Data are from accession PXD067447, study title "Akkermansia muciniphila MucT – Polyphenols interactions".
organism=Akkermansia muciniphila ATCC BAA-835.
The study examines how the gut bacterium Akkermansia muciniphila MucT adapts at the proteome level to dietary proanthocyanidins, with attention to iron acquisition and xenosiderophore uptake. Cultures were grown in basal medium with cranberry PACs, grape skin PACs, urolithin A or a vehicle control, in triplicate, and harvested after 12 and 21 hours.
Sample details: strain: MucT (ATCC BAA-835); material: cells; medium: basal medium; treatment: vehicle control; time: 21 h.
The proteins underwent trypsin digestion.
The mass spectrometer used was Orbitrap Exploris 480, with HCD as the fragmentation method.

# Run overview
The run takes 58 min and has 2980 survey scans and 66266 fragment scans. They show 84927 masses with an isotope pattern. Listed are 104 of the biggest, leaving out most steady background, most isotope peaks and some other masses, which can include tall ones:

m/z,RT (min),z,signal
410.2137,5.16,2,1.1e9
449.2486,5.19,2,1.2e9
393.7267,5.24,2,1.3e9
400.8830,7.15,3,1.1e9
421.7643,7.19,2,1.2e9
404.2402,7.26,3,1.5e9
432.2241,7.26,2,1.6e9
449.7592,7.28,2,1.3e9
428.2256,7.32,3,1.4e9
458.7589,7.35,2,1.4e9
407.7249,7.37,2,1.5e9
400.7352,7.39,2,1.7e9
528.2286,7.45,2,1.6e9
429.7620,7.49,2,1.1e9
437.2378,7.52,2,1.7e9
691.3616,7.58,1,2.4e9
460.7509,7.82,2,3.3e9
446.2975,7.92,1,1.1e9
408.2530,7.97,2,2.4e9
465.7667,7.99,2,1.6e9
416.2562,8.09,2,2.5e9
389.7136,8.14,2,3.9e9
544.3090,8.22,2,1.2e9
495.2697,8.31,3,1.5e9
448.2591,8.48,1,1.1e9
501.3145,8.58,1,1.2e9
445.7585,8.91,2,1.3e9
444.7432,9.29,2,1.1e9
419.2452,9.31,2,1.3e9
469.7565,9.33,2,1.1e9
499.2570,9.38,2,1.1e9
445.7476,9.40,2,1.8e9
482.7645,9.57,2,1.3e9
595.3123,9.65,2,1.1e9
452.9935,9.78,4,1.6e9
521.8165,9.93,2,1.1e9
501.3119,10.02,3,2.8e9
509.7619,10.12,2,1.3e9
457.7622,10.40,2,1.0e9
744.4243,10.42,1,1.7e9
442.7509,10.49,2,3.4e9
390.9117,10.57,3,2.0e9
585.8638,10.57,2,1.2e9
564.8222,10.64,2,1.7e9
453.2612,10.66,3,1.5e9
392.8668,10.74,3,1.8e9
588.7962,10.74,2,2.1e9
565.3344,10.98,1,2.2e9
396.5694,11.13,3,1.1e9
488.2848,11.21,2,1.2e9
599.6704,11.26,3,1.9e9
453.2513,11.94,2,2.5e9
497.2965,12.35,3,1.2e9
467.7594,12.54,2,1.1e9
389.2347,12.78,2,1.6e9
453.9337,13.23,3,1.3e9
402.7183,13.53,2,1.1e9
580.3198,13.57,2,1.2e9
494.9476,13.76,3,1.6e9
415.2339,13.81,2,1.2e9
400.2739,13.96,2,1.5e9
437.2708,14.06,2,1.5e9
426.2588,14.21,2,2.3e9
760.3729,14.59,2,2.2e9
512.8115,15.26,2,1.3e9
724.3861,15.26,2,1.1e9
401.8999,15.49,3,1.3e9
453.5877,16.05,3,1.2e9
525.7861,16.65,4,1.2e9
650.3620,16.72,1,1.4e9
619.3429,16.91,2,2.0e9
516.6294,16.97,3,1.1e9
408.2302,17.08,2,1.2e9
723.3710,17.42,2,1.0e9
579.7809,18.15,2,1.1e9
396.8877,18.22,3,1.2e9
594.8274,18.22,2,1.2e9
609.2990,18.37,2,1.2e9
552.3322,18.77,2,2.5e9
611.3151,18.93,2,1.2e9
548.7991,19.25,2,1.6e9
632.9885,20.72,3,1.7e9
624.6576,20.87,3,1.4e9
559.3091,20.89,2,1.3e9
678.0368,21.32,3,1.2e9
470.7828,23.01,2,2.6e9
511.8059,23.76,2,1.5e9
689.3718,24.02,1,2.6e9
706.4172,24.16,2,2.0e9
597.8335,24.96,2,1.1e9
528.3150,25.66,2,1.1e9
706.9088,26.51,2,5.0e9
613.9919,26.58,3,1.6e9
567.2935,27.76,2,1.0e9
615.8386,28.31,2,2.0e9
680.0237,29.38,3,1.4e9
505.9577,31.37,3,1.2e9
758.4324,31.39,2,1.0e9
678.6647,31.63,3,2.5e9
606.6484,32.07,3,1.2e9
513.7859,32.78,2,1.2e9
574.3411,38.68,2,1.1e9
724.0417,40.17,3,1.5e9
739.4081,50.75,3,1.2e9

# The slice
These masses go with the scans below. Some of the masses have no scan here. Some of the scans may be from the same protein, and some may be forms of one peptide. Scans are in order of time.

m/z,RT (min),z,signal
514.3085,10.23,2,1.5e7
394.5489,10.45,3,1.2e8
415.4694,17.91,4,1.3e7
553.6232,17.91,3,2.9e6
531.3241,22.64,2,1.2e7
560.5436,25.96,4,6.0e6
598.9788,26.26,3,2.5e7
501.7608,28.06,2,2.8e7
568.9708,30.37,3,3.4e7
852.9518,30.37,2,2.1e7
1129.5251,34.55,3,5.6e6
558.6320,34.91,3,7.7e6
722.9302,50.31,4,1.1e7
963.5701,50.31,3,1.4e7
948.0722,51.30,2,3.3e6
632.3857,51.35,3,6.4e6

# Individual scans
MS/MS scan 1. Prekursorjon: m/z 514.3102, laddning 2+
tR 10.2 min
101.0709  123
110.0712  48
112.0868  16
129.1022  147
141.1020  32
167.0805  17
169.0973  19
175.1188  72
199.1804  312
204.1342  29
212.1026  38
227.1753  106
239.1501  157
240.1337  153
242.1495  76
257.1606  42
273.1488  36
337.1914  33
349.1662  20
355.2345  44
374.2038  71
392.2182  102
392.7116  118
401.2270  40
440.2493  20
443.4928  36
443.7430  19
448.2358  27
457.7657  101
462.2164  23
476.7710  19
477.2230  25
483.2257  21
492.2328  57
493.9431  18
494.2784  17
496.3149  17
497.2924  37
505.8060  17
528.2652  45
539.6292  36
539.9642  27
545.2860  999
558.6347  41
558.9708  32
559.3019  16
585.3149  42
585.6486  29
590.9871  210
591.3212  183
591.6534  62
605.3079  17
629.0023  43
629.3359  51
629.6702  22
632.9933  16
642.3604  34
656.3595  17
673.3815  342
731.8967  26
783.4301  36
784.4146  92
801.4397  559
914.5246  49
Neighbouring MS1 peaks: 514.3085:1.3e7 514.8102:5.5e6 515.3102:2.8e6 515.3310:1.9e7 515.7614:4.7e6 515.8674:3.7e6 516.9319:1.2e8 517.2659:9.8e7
Peak annotations: 101.0709: imm. Q; 112.0868: imm. R-NH3; 175.1188: y1; 199.1804: a2; 227.1753: b2; 242.1495: int IQ; 257.1606: int QK; 273.1488: y5^2+; 337.1914: y6^2+; 349.1662: y3; 355.2345: b3; 392.7116: y7-NH3^2+; 401.2270: y7^2+; 448.2358: y4; 457.7657: y8^2+; 528.2652: y5-NH3; 545.2860: y5; 656.3595: y6-NH3; 673.3815: y6; 784.4146: y7-NH3; 801.4397: y7; 914.5246: y8
Ranking:
1. IIQKPVACR (prob. 99%)
Source protein: ABC transporter related (Amuc_0996, B2UQT9)

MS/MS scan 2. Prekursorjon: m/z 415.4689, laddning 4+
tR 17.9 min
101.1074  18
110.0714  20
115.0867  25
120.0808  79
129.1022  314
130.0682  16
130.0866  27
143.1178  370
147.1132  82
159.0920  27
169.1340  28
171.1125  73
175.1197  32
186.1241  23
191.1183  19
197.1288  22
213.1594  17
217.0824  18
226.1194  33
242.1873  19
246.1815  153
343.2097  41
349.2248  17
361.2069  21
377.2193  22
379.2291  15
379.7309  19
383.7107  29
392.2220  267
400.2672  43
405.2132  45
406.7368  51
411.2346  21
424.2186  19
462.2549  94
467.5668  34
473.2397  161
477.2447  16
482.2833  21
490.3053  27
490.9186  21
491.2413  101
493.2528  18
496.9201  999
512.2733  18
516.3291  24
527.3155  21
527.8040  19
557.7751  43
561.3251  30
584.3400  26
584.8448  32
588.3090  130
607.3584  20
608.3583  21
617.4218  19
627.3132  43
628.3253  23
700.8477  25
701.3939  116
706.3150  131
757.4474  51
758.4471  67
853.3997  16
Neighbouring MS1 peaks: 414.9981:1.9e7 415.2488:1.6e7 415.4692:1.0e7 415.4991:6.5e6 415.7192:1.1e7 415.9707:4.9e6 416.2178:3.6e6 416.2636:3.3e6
Peak annotations: 110.0714: imm. H; 120.0808: imm. F; 143.1178: a2; 171.1125: b2; 175.1197: y1; 217.0824: int ES; 343.2097: y3; 383.7107: y6-NH3^2+; 392.2220: y6^2+; 424.2186: y10^3+; 473.2397: y11^3+; 482.2833: y4-NH3; 493.2528: y8^2+; 496.9201: y12^3+; 527.3155: b5-H2O; 557.7751: y9^2+; 627.3132: y10-NH3^2+; 700.8477: y11-NH3^2+
Ranking:
1. GLAFRESDFHRPAR (prob. 99%)
Source protein: ABC transporter related (Amuc_0996, B2UQT9)
Looks chimeric with: IKFTPQGKPVVTDVK/4 at m/z 415.00, with 147.1132: y1; 242.1873: b2; 246.1815: y2; 361.2069: y3; 462.2549: y4; 490.3053: b4; 561.3251: y5; 757.4474: y7

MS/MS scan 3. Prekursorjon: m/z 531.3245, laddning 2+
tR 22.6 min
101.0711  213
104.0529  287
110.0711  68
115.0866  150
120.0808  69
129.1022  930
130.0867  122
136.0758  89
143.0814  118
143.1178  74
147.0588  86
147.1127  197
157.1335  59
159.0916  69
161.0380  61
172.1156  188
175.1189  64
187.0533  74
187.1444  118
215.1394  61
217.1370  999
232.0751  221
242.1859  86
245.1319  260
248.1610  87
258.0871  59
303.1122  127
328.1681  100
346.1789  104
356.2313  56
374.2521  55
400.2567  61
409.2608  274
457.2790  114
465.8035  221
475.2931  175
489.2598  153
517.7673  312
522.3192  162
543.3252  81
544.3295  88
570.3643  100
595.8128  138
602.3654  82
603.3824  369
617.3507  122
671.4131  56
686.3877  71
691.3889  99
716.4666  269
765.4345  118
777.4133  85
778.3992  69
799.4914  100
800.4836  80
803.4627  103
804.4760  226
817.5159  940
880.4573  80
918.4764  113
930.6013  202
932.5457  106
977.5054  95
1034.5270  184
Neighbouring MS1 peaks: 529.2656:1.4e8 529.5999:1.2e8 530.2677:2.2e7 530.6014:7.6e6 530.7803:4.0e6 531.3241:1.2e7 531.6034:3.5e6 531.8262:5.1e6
Peak annotations: 104.0529: imm. M; 129.1022: y1-H2O; 130.0867: y1-NH3; 147.1127: y1; 187.1444: int LT-CO; 215.1394: int LT; 217.1370: a2; 242.1859: int IK; 245.1319: b2; 248.1610: y2; 328.1681: b3-H2O; 346.1789: b3; 356.2313: int IKN; 400.2567: y7-H2O^2+; 409.2608: y7^2+; 457.2790: y4-H2O; 465.8035: y8^2+; 475.2931: y4; 522.3192: prec-H2O^2+; 603.3824: y5; 716.4666: y6; 800.4836: y7-NH3; 817.5159: y7; 930.6013: y8
Ranking:
1. MLTIKNLTK (prob. 99%)
Source protein: ABC transporter related (Amuc_0996, B2UQT9)

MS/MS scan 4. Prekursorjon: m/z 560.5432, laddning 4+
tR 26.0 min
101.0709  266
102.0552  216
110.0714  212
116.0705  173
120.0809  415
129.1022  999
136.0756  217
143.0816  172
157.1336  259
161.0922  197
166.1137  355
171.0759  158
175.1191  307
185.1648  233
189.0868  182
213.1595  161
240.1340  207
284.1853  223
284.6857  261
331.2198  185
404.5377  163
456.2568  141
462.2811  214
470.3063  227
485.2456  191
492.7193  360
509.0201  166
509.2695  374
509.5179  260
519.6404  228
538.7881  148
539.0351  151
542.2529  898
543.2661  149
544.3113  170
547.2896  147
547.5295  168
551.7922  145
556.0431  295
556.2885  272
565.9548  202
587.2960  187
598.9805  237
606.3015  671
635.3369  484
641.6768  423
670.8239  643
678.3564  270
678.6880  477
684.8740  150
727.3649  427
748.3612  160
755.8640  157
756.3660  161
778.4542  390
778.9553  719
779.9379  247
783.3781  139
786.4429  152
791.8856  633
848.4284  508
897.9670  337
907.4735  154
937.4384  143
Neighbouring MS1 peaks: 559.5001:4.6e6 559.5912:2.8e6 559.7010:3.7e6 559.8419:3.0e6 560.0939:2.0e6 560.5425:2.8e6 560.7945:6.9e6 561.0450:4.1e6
Peak annotations: 101.0709: imm. Q; 102.0552: imm. E; 136.0756: imm. Y; 161.0922: a2; 166.1137: y2^2+; 171.0759: b2-H2O; 175.1191: y1; 185.1648: int VI-CO; 189.0868: b2; 213.1595: int VI; 331.2198: y2; 404.5377: y10^3+; 485.2456: y12^3+; 492.7193: y8^2+; 538.7881: y18^4+; 539.0351: y18^4+ M+1; 542.2529: y9^2+; 544.3113: b5; 556.0431: prec-H2O^4+; 556.2885: prec-NH3^4+; 565.9548: y14^3+; 598.9805: y15^3+; 606.3015: y10^2+; 641.6768: y16^3+; 670.8239: y11^2+; 727.3649: y12^2+; 783.3781: y13-NH3^2+; 786.4429: b7; 791.8856: y13^2+; 848.4284: y14^2+; 897.9670: y15^2+
Ranking:
1. STQKVIELEKVCQSYGDRR (prob. 99%)
Source protein: ABC transporter related (Amuc_0996, B2UQT9)

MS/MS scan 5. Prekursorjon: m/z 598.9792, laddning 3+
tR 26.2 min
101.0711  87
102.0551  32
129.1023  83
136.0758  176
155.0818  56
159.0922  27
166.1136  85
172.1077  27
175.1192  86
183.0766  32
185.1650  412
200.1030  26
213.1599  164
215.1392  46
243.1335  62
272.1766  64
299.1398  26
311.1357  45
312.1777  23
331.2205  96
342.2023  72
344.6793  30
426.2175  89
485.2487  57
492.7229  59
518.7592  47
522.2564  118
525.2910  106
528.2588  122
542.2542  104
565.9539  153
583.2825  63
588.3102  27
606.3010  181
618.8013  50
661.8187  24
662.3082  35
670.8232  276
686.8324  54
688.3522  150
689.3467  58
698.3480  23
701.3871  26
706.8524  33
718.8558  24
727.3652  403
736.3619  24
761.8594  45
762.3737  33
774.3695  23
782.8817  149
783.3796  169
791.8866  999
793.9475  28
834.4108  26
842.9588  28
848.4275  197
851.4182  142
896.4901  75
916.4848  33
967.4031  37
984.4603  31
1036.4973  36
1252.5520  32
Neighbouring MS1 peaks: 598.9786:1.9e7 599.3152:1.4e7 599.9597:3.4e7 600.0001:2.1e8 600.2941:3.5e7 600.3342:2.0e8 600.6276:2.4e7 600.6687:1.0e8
Against scan 4, this peptide measures about 444.23 Da lighter. The peaks in common include scan 4's y9^2+, y10^2+, y11^2+, y12^2+, y12^3+, y13^2+, y14^2+ and y14^3+.
Peak annotations: 101.0711: imm. Q; 102.0551: imm. E; 136.0758: imm. Y; 166.1136: y2^2+; 175.1192: y1; 185.1650: a2; 213.1599: b2; 243.1335: y4-H2O^2+; 331.2205: y2; 342.2023: b3; 485.2487: y12^3+; 492.7229: y8^2+; 528.2588: y13^3+; 542.2542: y9^2+; 565.9539: y14^3+; 606.3010: y10^2+; 661.8187: y11-H2O^2+; 662.3082: y11-NH3^2+; 670.8232: y11^2+; 718.8558: y12-NH3^2+; 727.3652: y12^2+; 782.8817: y13-H2O^2+; 783.3796: y13-NH3^2+; 791.8866: y13^2+; 848.4275: y14^2+; 896.4901: b8-H2O; 967.4031: y8-NH3
Ranking:
1. VIELEKVCQSYGDRR (prob. 99%)
Source protein: ABC transporter related (Amuc_0996, B2UQT9)
Looks chimeric with: QAQEAVREAAEATGQYYVNHR/4 at m/z 598.54, with 200.1030: b2; 312.1777: y2; 525.2910: y4; 688.3522: y5; 851.4182: y6; 1036.4973: y8

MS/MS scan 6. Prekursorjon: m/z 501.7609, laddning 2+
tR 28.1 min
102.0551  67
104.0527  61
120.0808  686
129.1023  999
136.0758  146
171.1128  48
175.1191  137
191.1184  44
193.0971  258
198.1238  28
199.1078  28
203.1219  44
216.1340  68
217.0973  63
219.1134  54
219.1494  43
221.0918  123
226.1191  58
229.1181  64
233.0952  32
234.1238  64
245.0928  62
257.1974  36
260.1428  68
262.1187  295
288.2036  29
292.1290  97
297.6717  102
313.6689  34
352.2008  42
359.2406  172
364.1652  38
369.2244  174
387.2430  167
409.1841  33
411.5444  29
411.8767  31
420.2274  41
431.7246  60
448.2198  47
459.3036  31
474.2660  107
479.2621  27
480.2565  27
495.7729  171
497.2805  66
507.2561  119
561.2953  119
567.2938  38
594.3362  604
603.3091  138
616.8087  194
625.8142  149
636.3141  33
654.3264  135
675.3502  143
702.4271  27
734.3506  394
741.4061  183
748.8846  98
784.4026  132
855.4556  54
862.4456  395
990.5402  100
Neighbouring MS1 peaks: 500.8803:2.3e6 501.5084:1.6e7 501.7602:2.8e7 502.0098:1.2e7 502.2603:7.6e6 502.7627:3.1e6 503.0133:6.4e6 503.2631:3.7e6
Peak annotations: 120.0808: imm. F; 175.1191: y1; 234.1238: a2; 245.0928: b2-NH3; 262.1187: b2; 297.6717: y5^2+; 352.2008: y3-NH3; 369.2244: y3; 409.1841: b3; 420.2274: int PQPP; 480.2565: y4-NH3; 497.2805: y4; 594.3362: y5; 741.4061: y6; 855.4556: y7
Ranking:
1. FNFPQPPR (prob. 99%)
Source protein: ABC transporter related (Amuc_0996, B2UQT9)

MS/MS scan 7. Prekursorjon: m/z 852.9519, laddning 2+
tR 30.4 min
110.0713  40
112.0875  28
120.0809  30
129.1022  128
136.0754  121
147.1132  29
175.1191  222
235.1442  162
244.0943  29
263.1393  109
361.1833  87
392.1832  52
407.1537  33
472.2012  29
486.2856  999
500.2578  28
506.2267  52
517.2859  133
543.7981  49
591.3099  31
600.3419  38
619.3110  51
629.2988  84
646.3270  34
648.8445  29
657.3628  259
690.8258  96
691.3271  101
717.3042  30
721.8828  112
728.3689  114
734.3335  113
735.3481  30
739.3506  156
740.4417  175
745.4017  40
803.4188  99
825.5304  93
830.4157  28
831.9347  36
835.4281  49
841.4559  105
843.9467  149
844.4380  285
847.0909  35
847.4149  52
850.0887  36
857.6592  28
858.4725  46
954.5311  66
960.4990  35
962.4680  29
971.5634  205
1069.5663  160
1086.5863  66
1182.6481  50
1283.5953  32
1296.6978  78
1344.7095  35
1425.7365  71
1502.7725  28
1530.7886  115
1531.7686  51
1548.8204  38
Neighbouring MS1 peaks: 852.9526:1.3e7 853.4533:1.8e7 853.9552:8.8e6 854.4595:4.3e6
Peak annotations: 112.0875: imm. R-NH3; 136.0754: imm. Y; 175.1191: y1; 235.1442: a2; 244.0943: int EN; 263.1393: b2; 361.1833: y3; 392.1832: b3; 407.1537: int YEN; 472.2012: int ENLD; 486.2856: y8^2+; 500.2578: y4-NH3; 506.2267: b4; 517.2859: y4; 543.7981: y9^2+; 591.3099: a5; 600.3419: y10^2+; 619.3110: b5; 629.2988: y5-NH3; 646.3270: y5; 648.8445: y11-NH3^2+; 657.3628: y11^2+; 717.3042: b6-NH3; 721.8828: y12^2+; 728.3689: y6-NH3; 734.3335: b6; 745.4017: y6; 803.4188: y13^2+; 841.4559: y7-NH3; 843.9467: prec-H2O^2+; 844.4380: prec-NH3^2+; 847.4149: b7; 858.4725: y7; 954.5311: y8-NH3; 960.4990: b8; 971.5634: y8; 1069.5663: y9-NH3; 1086.5863: y9; 1182.6481: y10-NH3; 1296.6978: y11-NH3; 1344.7095: b11; 1425.7365: y12-NH3; 1530.7886: b13
Ranking:
1. VYENLDLLVERGER (prob. 99%)
Source protein: ABC transporter related (Amuc_0996, B2UQT9)

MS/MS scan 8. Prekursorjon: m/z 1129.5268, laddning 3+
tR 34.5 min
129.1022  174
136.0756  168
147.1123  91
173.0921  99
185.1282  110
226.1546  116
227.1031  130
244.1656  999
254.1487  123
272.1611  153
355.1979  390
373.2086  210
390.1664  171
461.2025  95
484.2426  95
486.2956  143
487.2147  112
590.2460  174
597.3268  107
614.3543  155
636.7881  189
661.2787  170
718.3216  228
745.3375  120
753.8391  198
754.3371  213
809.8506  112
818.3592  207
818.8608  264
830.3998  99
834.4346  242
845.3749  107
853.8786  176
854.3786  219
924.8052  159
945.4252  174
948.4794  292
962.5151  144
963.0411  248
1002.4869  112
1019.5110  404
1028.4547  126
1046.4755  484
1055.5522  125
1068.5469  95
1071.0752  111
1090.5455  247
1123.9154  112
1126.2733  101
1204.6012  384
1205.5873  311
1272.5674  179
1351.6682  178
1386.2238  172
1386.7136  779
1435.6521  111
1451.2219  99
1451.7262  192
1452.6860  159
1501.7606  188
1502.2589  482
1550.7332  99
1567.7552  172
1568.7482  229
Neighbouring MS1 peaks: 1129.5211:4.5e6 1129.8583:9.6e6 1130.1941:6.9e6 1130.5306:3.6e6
Peak annotations: 129.1022: y1-H2O; 136.0756: imm. Y; 147.1123: y1; 173.0921: b2; 185.1282: int AI; 226.1546: y2-H2O; 227.1031: int PE; 244.1656: y2; 355.1979: y3-H2O; 373.2086: y3; 390.1664: int PEY; 461.2025: int PEYA; 486.2956: y4; 487.2147: b5; 590.2460: int PEYAE; 597.3268: y5-NH3; 614.3543: y5; 636.7881: b12^2+; 661.2787: int PEYAEA; 718.3216: b13^2+; 753.8391: b14^2+; 754.3371: b14^2+ M+1; 809.8506: b15-NH3^2+; 818.3592: b15^2+; 818.8608: b15^2+ M+1; 830.3998: b8; 834.4346: y7; 845.3749: b16-NH3^2+; 853.8786: b16^2+; 854.3786: b16^2+ M+1; 945.4252: b9; 948.4794: y8; 1002.4869: y9-NH3; 1019.5110: y9; 1028.4547: b10-H2O; 1046.4755: b10; 1090.5455: y10; 1204.6012: y11; 1272.5674: b12; 1351.6682: y12
Ranking:
1. TAENANKTDTPEYAEAIDTFNAANGYQLEPK (prob. 99%)
Source protein: ABC transporter related (Amuc_0996, B2UQT9)

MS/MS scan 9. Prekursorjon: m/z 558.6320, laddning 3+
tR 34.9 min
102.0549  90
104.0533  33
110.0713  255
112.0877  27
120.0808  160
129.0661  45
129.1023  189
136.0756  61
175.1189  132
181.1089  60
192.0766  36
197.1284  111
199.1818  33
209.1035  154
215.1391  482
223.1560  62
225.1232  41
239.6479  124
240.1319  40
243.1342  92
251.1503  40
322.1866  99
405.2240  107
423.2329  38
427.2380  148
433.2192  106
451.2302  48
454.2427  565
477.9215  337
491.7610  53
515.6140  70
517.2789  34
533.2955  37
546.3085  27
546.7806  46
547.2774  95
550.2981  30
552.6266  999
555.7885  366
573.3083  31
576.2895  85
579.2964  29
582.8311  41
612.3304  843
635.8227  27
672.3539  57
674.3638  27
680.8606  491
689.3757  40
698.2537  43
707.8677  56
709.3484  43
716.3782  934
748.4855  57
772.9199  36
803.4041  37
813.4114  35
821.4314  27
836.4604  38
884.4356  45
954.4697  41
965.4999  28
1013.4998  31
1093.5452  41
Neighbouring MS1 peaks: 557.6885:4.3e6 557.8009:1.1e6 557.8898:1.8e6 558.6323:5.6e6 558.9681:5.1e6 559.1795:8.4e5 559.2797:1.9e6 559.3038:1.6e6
Peak annotations: 102.0549: a1; 110.0713: imm. H; 112.0877: imm. R-NH3; 120.0808: imm. F; 175.1189: y1; 181.1089: int AH-CO; 209.1035: int AH; 215.1391: a2; 223.1560: int HI-CO; 225.1232: b2-H2O; 239.6479: y3^2+; 243.1342: b2; 251.1503: int HI; 322.1866: y2; 423.2329: a4; 427.2380: y6^2+; 433.2192: b4-H2O; 451.2302: b4; 454.2427: y10^3+; 477.9215: y11^3+; 491.7610: y7^2+; 515.6140: y12^3+; 546.3085: b5-H2O; 546.7806: y8-H2O^2+; 547.2774: y8-NH3^2+; 552.6266: prec-H2O^3+; 555.7885: y8^2+; 576.2895: y4-NH3; 612.3304: y9^2+; 674.3638: b6-H2O; 680.8606: y10^2+; 689.3757: y5-NH3; 707.8677: y11-NH3^2+; 716.3782: y11^2+; 772.9199: y12^2+; 803.4041: b7-H2O; 1093.5452: y8-NH3
Ranking:
1. EIAHIQEFIDRFR (prob. 99%)
Source protein: ABC transporter related (Amuc_0996, B2UQT9)

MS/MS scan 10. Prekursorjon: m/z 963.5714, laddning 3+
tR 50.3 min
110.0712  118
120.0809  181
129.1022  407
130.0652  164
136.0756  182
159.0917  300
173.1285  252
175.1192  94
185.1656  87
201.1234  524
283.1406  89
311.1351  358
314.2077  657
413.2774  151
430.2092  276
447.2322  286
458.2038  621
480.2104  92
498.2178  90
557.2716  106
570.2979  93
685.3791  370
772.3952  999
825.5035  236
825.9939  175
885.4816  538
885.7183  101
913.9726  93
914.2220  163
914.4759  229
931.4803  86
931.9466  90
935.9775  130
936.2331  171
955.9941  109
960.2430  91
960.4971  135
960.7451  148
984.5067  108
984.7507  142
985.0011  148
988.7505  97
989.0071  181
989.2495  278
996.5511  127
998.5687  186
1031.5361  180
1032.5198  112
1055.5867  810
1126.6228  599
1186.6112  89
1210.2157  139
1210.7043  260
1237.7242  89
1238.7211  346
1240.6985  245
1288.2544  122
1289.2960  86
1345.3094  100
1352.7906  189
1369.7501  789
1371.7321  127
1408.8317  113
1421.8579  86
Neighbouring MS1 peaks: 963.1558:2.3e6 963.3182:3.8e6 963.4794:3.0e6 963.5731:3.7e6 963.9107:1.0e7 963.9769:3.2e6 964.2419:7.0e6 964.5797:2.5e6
Peak annotations: 173.1285: a2; 175.1192: y1; 201.1234: b2; 314.2077: b3; 413.2774: b4; 430.2092: y4-NH3; 447.2322: y4; 772.3952: y7; 825.5035: b17^2+; 885.4816: y8; 998.5687: y9; 1055.5867: y10; 1126.6228: y11; 1210.2157: y24^2+; 1238.7211: y25^2+; 1288.2544: y26^2+; 1352.7906: y13; 1408.8317: b15
Ranking:
1. TVLVGPNGAGKSTLLKILAGIIPIDSGQR (prob. 99%)
Source protein: ABC transporter related (Amuc_0996, B2UQT9)

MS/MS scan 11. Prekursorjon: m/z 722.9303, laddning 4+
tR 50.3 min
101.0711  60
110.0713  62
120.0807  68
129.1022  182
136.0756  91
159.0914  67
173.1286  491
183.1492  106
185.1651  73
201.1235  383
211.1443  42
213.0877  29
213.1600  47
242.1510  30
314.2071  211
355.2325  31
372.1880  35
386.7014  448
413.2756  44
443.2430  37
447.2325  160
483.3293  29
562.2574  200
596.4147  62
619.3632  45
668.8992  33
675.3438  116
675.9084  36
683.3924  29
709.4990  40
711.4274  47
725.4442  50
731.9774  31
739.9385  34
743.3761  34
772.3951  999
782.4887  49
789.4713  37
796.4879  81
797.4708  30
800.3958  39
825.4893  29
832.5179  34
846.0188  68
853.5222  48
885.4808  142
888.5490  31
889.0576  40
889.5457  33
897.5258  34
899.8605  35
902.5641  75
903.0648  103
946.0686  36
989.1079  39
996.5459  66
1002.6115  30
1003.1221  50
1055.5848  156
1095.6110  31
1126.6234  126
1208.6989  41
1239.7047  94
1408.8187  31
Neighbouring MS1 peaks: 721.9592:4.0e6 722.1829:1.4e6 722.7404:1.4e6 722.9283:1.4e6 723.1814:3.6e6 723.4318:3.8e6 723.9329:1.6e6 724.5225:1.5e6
The same neutral mass as scan 10, at another charge and at about the same time. The peaks in common include that scan's b3, b4, b15, y4, y7, y8, y10 and y11.
Peak annotations: 101.0711: imm. Q; 173.1286: a2; 183.1492: int IP-CO; 185.1651: int VL-CO; 201.1235: b2; 211.1443: int IP; 213.1600: int VL; 242.1510: int LAG; 314.2071: b3; 355.2325: int ILAG; 386.7014: y7^2+; 413.2756: b4; 443.2430: y8^2+; 447.2325: y4; 562.2574: y5; 675.3438: y6; 772.3951: y7; 885.4808: y8; 946.0686: b20^2+; 1002.6115: b21^2+; 1003.1221: y19-H2O^2+; 1055.5848: y10; 1126.6234: y11; 1239.7047: y12; 1408.8187: b15
Ranking:
1. TVLVGPNGAGKSTLLKILAGIIPIDSGQR (prob. 90%)
Source protein: ABC transporter related (Amuc_0996, B2UQT9)

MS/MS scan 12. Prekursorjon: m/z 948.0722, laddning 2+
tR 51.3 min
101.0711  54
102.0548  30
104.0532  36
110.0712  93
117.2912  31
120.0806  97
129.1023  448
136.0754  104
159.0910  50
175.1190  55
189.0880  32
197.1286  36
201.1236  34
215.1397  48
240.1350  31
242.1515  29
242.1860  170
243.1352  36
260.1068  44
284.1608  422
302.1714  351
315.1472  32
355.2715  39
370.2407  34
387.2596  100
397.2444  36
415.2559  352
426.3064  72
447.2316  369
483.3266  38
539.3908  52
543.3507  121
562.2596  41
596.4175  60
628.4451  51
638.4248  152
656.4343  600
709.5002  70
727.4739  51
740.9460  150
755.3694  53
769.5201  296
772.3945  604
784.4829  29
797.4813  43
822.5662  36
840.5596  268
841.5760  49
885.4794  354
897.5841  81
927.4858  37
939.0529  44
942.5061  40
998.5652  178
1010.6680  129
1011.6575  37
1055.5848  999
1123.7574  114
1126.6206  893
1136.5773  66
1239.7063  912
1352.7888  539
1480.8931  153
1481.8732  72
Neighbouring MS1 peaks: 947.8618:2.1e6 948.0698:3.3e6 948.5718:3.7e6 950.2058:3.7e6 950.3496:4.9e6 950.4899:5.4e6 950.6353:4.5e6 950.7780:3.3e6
Compared with scan 11, this peptide measures about 993.56 Da lighter. The peaks in common include that scan's y4, y5, y7, y8, y10, y11 and y12. Shifted by that mass: scan 11's b15 to 415.2559 (b4 here).
Peak annotations: 101.0711: imm. Q; 175.1190: y1; 189.0880: b2; 197.1286: int TL-H2O; 215.1397: int TL; 242.1515: int LAG; 242.1860: int LK; 284.1608: b3-H2O; 302.1714: b3; 355.2715: int LLK; 387.2596: a4; 397.2444: b4-H2O; 415.2559: b4; 426.3064: int KILA; 447.2316: y4; 543.3507: b5; 562.2596: y5; 638.4248: b6-H2O; 656.4343: b6; 740.9460: y14^2+; 755.3694: y7-NH3; 769.5201: b7; 772.3945: y7; 797.4813: y15^2+; 840.5596: b8; 885.4794: y8; 897.5841: b9; 998.5652: y9; 1010.6680: b10; 1055.5848: y10; 1126.6206: y11; 1239.7063: y12; 1352.7888: y13; 1480.8931: y14
Ranking:
1. STLLKILAGIIPIDSGQR (prob. 99%)
Source protein: ABC transporter related (Amuc_0996, B2UQT9)

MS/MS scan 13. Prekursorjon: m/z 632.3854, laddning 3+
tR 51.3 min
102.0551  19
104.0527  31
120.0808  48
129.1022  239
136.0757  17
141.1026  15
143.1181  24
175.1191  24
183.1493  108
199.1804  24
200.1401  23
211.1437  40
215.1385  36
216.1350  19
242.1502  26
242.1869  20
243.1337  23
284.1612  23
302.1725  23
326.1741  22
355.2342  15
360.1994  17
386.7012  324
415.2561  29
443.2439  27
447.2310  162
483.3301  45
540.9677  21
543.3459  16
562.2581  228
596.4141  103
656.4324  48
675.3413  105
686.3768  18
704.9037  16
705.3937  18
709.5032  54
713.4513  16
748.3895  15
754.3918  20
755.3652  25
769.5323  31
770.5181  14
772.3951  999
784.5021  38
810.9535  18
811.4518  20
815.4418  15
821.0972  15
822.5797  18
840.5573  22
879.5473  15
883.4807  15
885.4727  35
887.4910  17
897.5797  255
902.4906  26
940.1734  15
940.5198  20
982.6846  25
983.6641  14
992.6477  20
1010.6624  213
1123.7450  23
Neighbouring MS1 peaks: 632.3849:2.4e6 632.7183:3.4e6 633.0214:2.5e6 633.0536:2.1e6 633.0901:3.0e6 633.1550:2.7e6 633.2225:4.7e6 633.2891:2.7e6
The same neutral mass as scan 12, at another charge and at about the same time. Recurring here: that scan's b8, b9, b10, y1, y4, y5, y7 and y8.
Peak annotations: 175.1191: y1; 183.1493: int IP-CO; 211.1437: int IP; 215.1385: int TL; 242.1502: int LAG; 242.1869: int LK; 284.1612: b3-H2O; 302.1725: b3; 326.1741: int PID; 355.2342: int ILAG; 360.1994: y3; 386.7012: y7^2+; 415.2561: b4; 443.2439: y8^2+; 447.2310: y4; 543.3459: b5; 562.2581: y5; 656.4324: b6; 675.3413: y6; 754.3918: y7-H2O; 755.3652: y7-NH3; 772.3951: y7; 840.5573: b8; 885.4727: y8; 897.5797: b9; 992.6477: b10-H2O; 1010.6624: b10; 1123.7450: b11
Ranking:
1. STLLKILAGIIPIDSGQR (prob. 99%)
Source protein: ABC transporter related (Amuc_0996, B2UQT9)

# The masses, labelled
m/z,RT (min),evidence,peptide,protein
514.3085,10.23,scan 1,IIQKPVACR,ABC transporter related (B2UQT9)
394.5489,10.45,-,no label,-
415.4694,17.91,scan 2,GLAFRESDFHRPAR,ABC transporter related (B2UQT9)
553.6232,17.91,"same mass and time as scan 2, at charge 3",GLAFRESDFHRPAR,ABC transporter related (B2UQT9)
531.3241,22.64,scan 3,MLTIKNLTK,ABC transporter related (B2UQT9)
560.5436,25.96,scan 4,STQKVIELEKVCQSYGDRR,ABC transporter related (B2UQT9)
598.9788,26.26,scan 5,VIELEKVCQSYGDRR,ABC transporter related (B2UQT9)
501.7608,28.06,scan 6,FNFPQPPR,ABC transporter related (B2UQT9)
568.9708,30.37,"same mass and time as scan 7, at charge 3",VYENLDLLVERGER,ABC transporter related (B2UQT9)
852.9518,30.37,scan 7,VYENLDLLVERGER,ABC transporter related (B2UQT9)
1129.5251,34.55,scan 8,TAENANKTDTPEYAEAIDTFNAANGYQLEPK,ABC transporter related (B2UQT9)
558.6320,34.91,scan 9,EIAHIQEFIDRFR,ABC transporter related (B2UQT9)
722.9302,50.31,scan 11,TVLVGPNGAGKSTLLKILAGIIPIDSGQR,ABC transporter related (B2UQT9)
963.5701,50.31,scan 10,TVLVGPNGAGKSTLLKILAGIIPIDSGQR,ABC transporter related (B2UQT9)
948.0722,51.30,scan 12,STLLKILAGIIPIDSGQR,ABC transporter related (B2UQT9)
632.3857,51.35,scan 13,STLLKILAGIIPIDSGQR,ABC transporter related (B2UQT9)

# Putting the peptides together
- Scans 1, 2, 3, 4, 5, 6, 7, 8, 9, 10, 11, 12 and 13: 11 peptides of ABC transporter related (Amuc_0996, B2UQT9). These scans cover residues 1-9, 101-131, 138-151, 258-270, 291-299 and 304-373 of its 536 residues.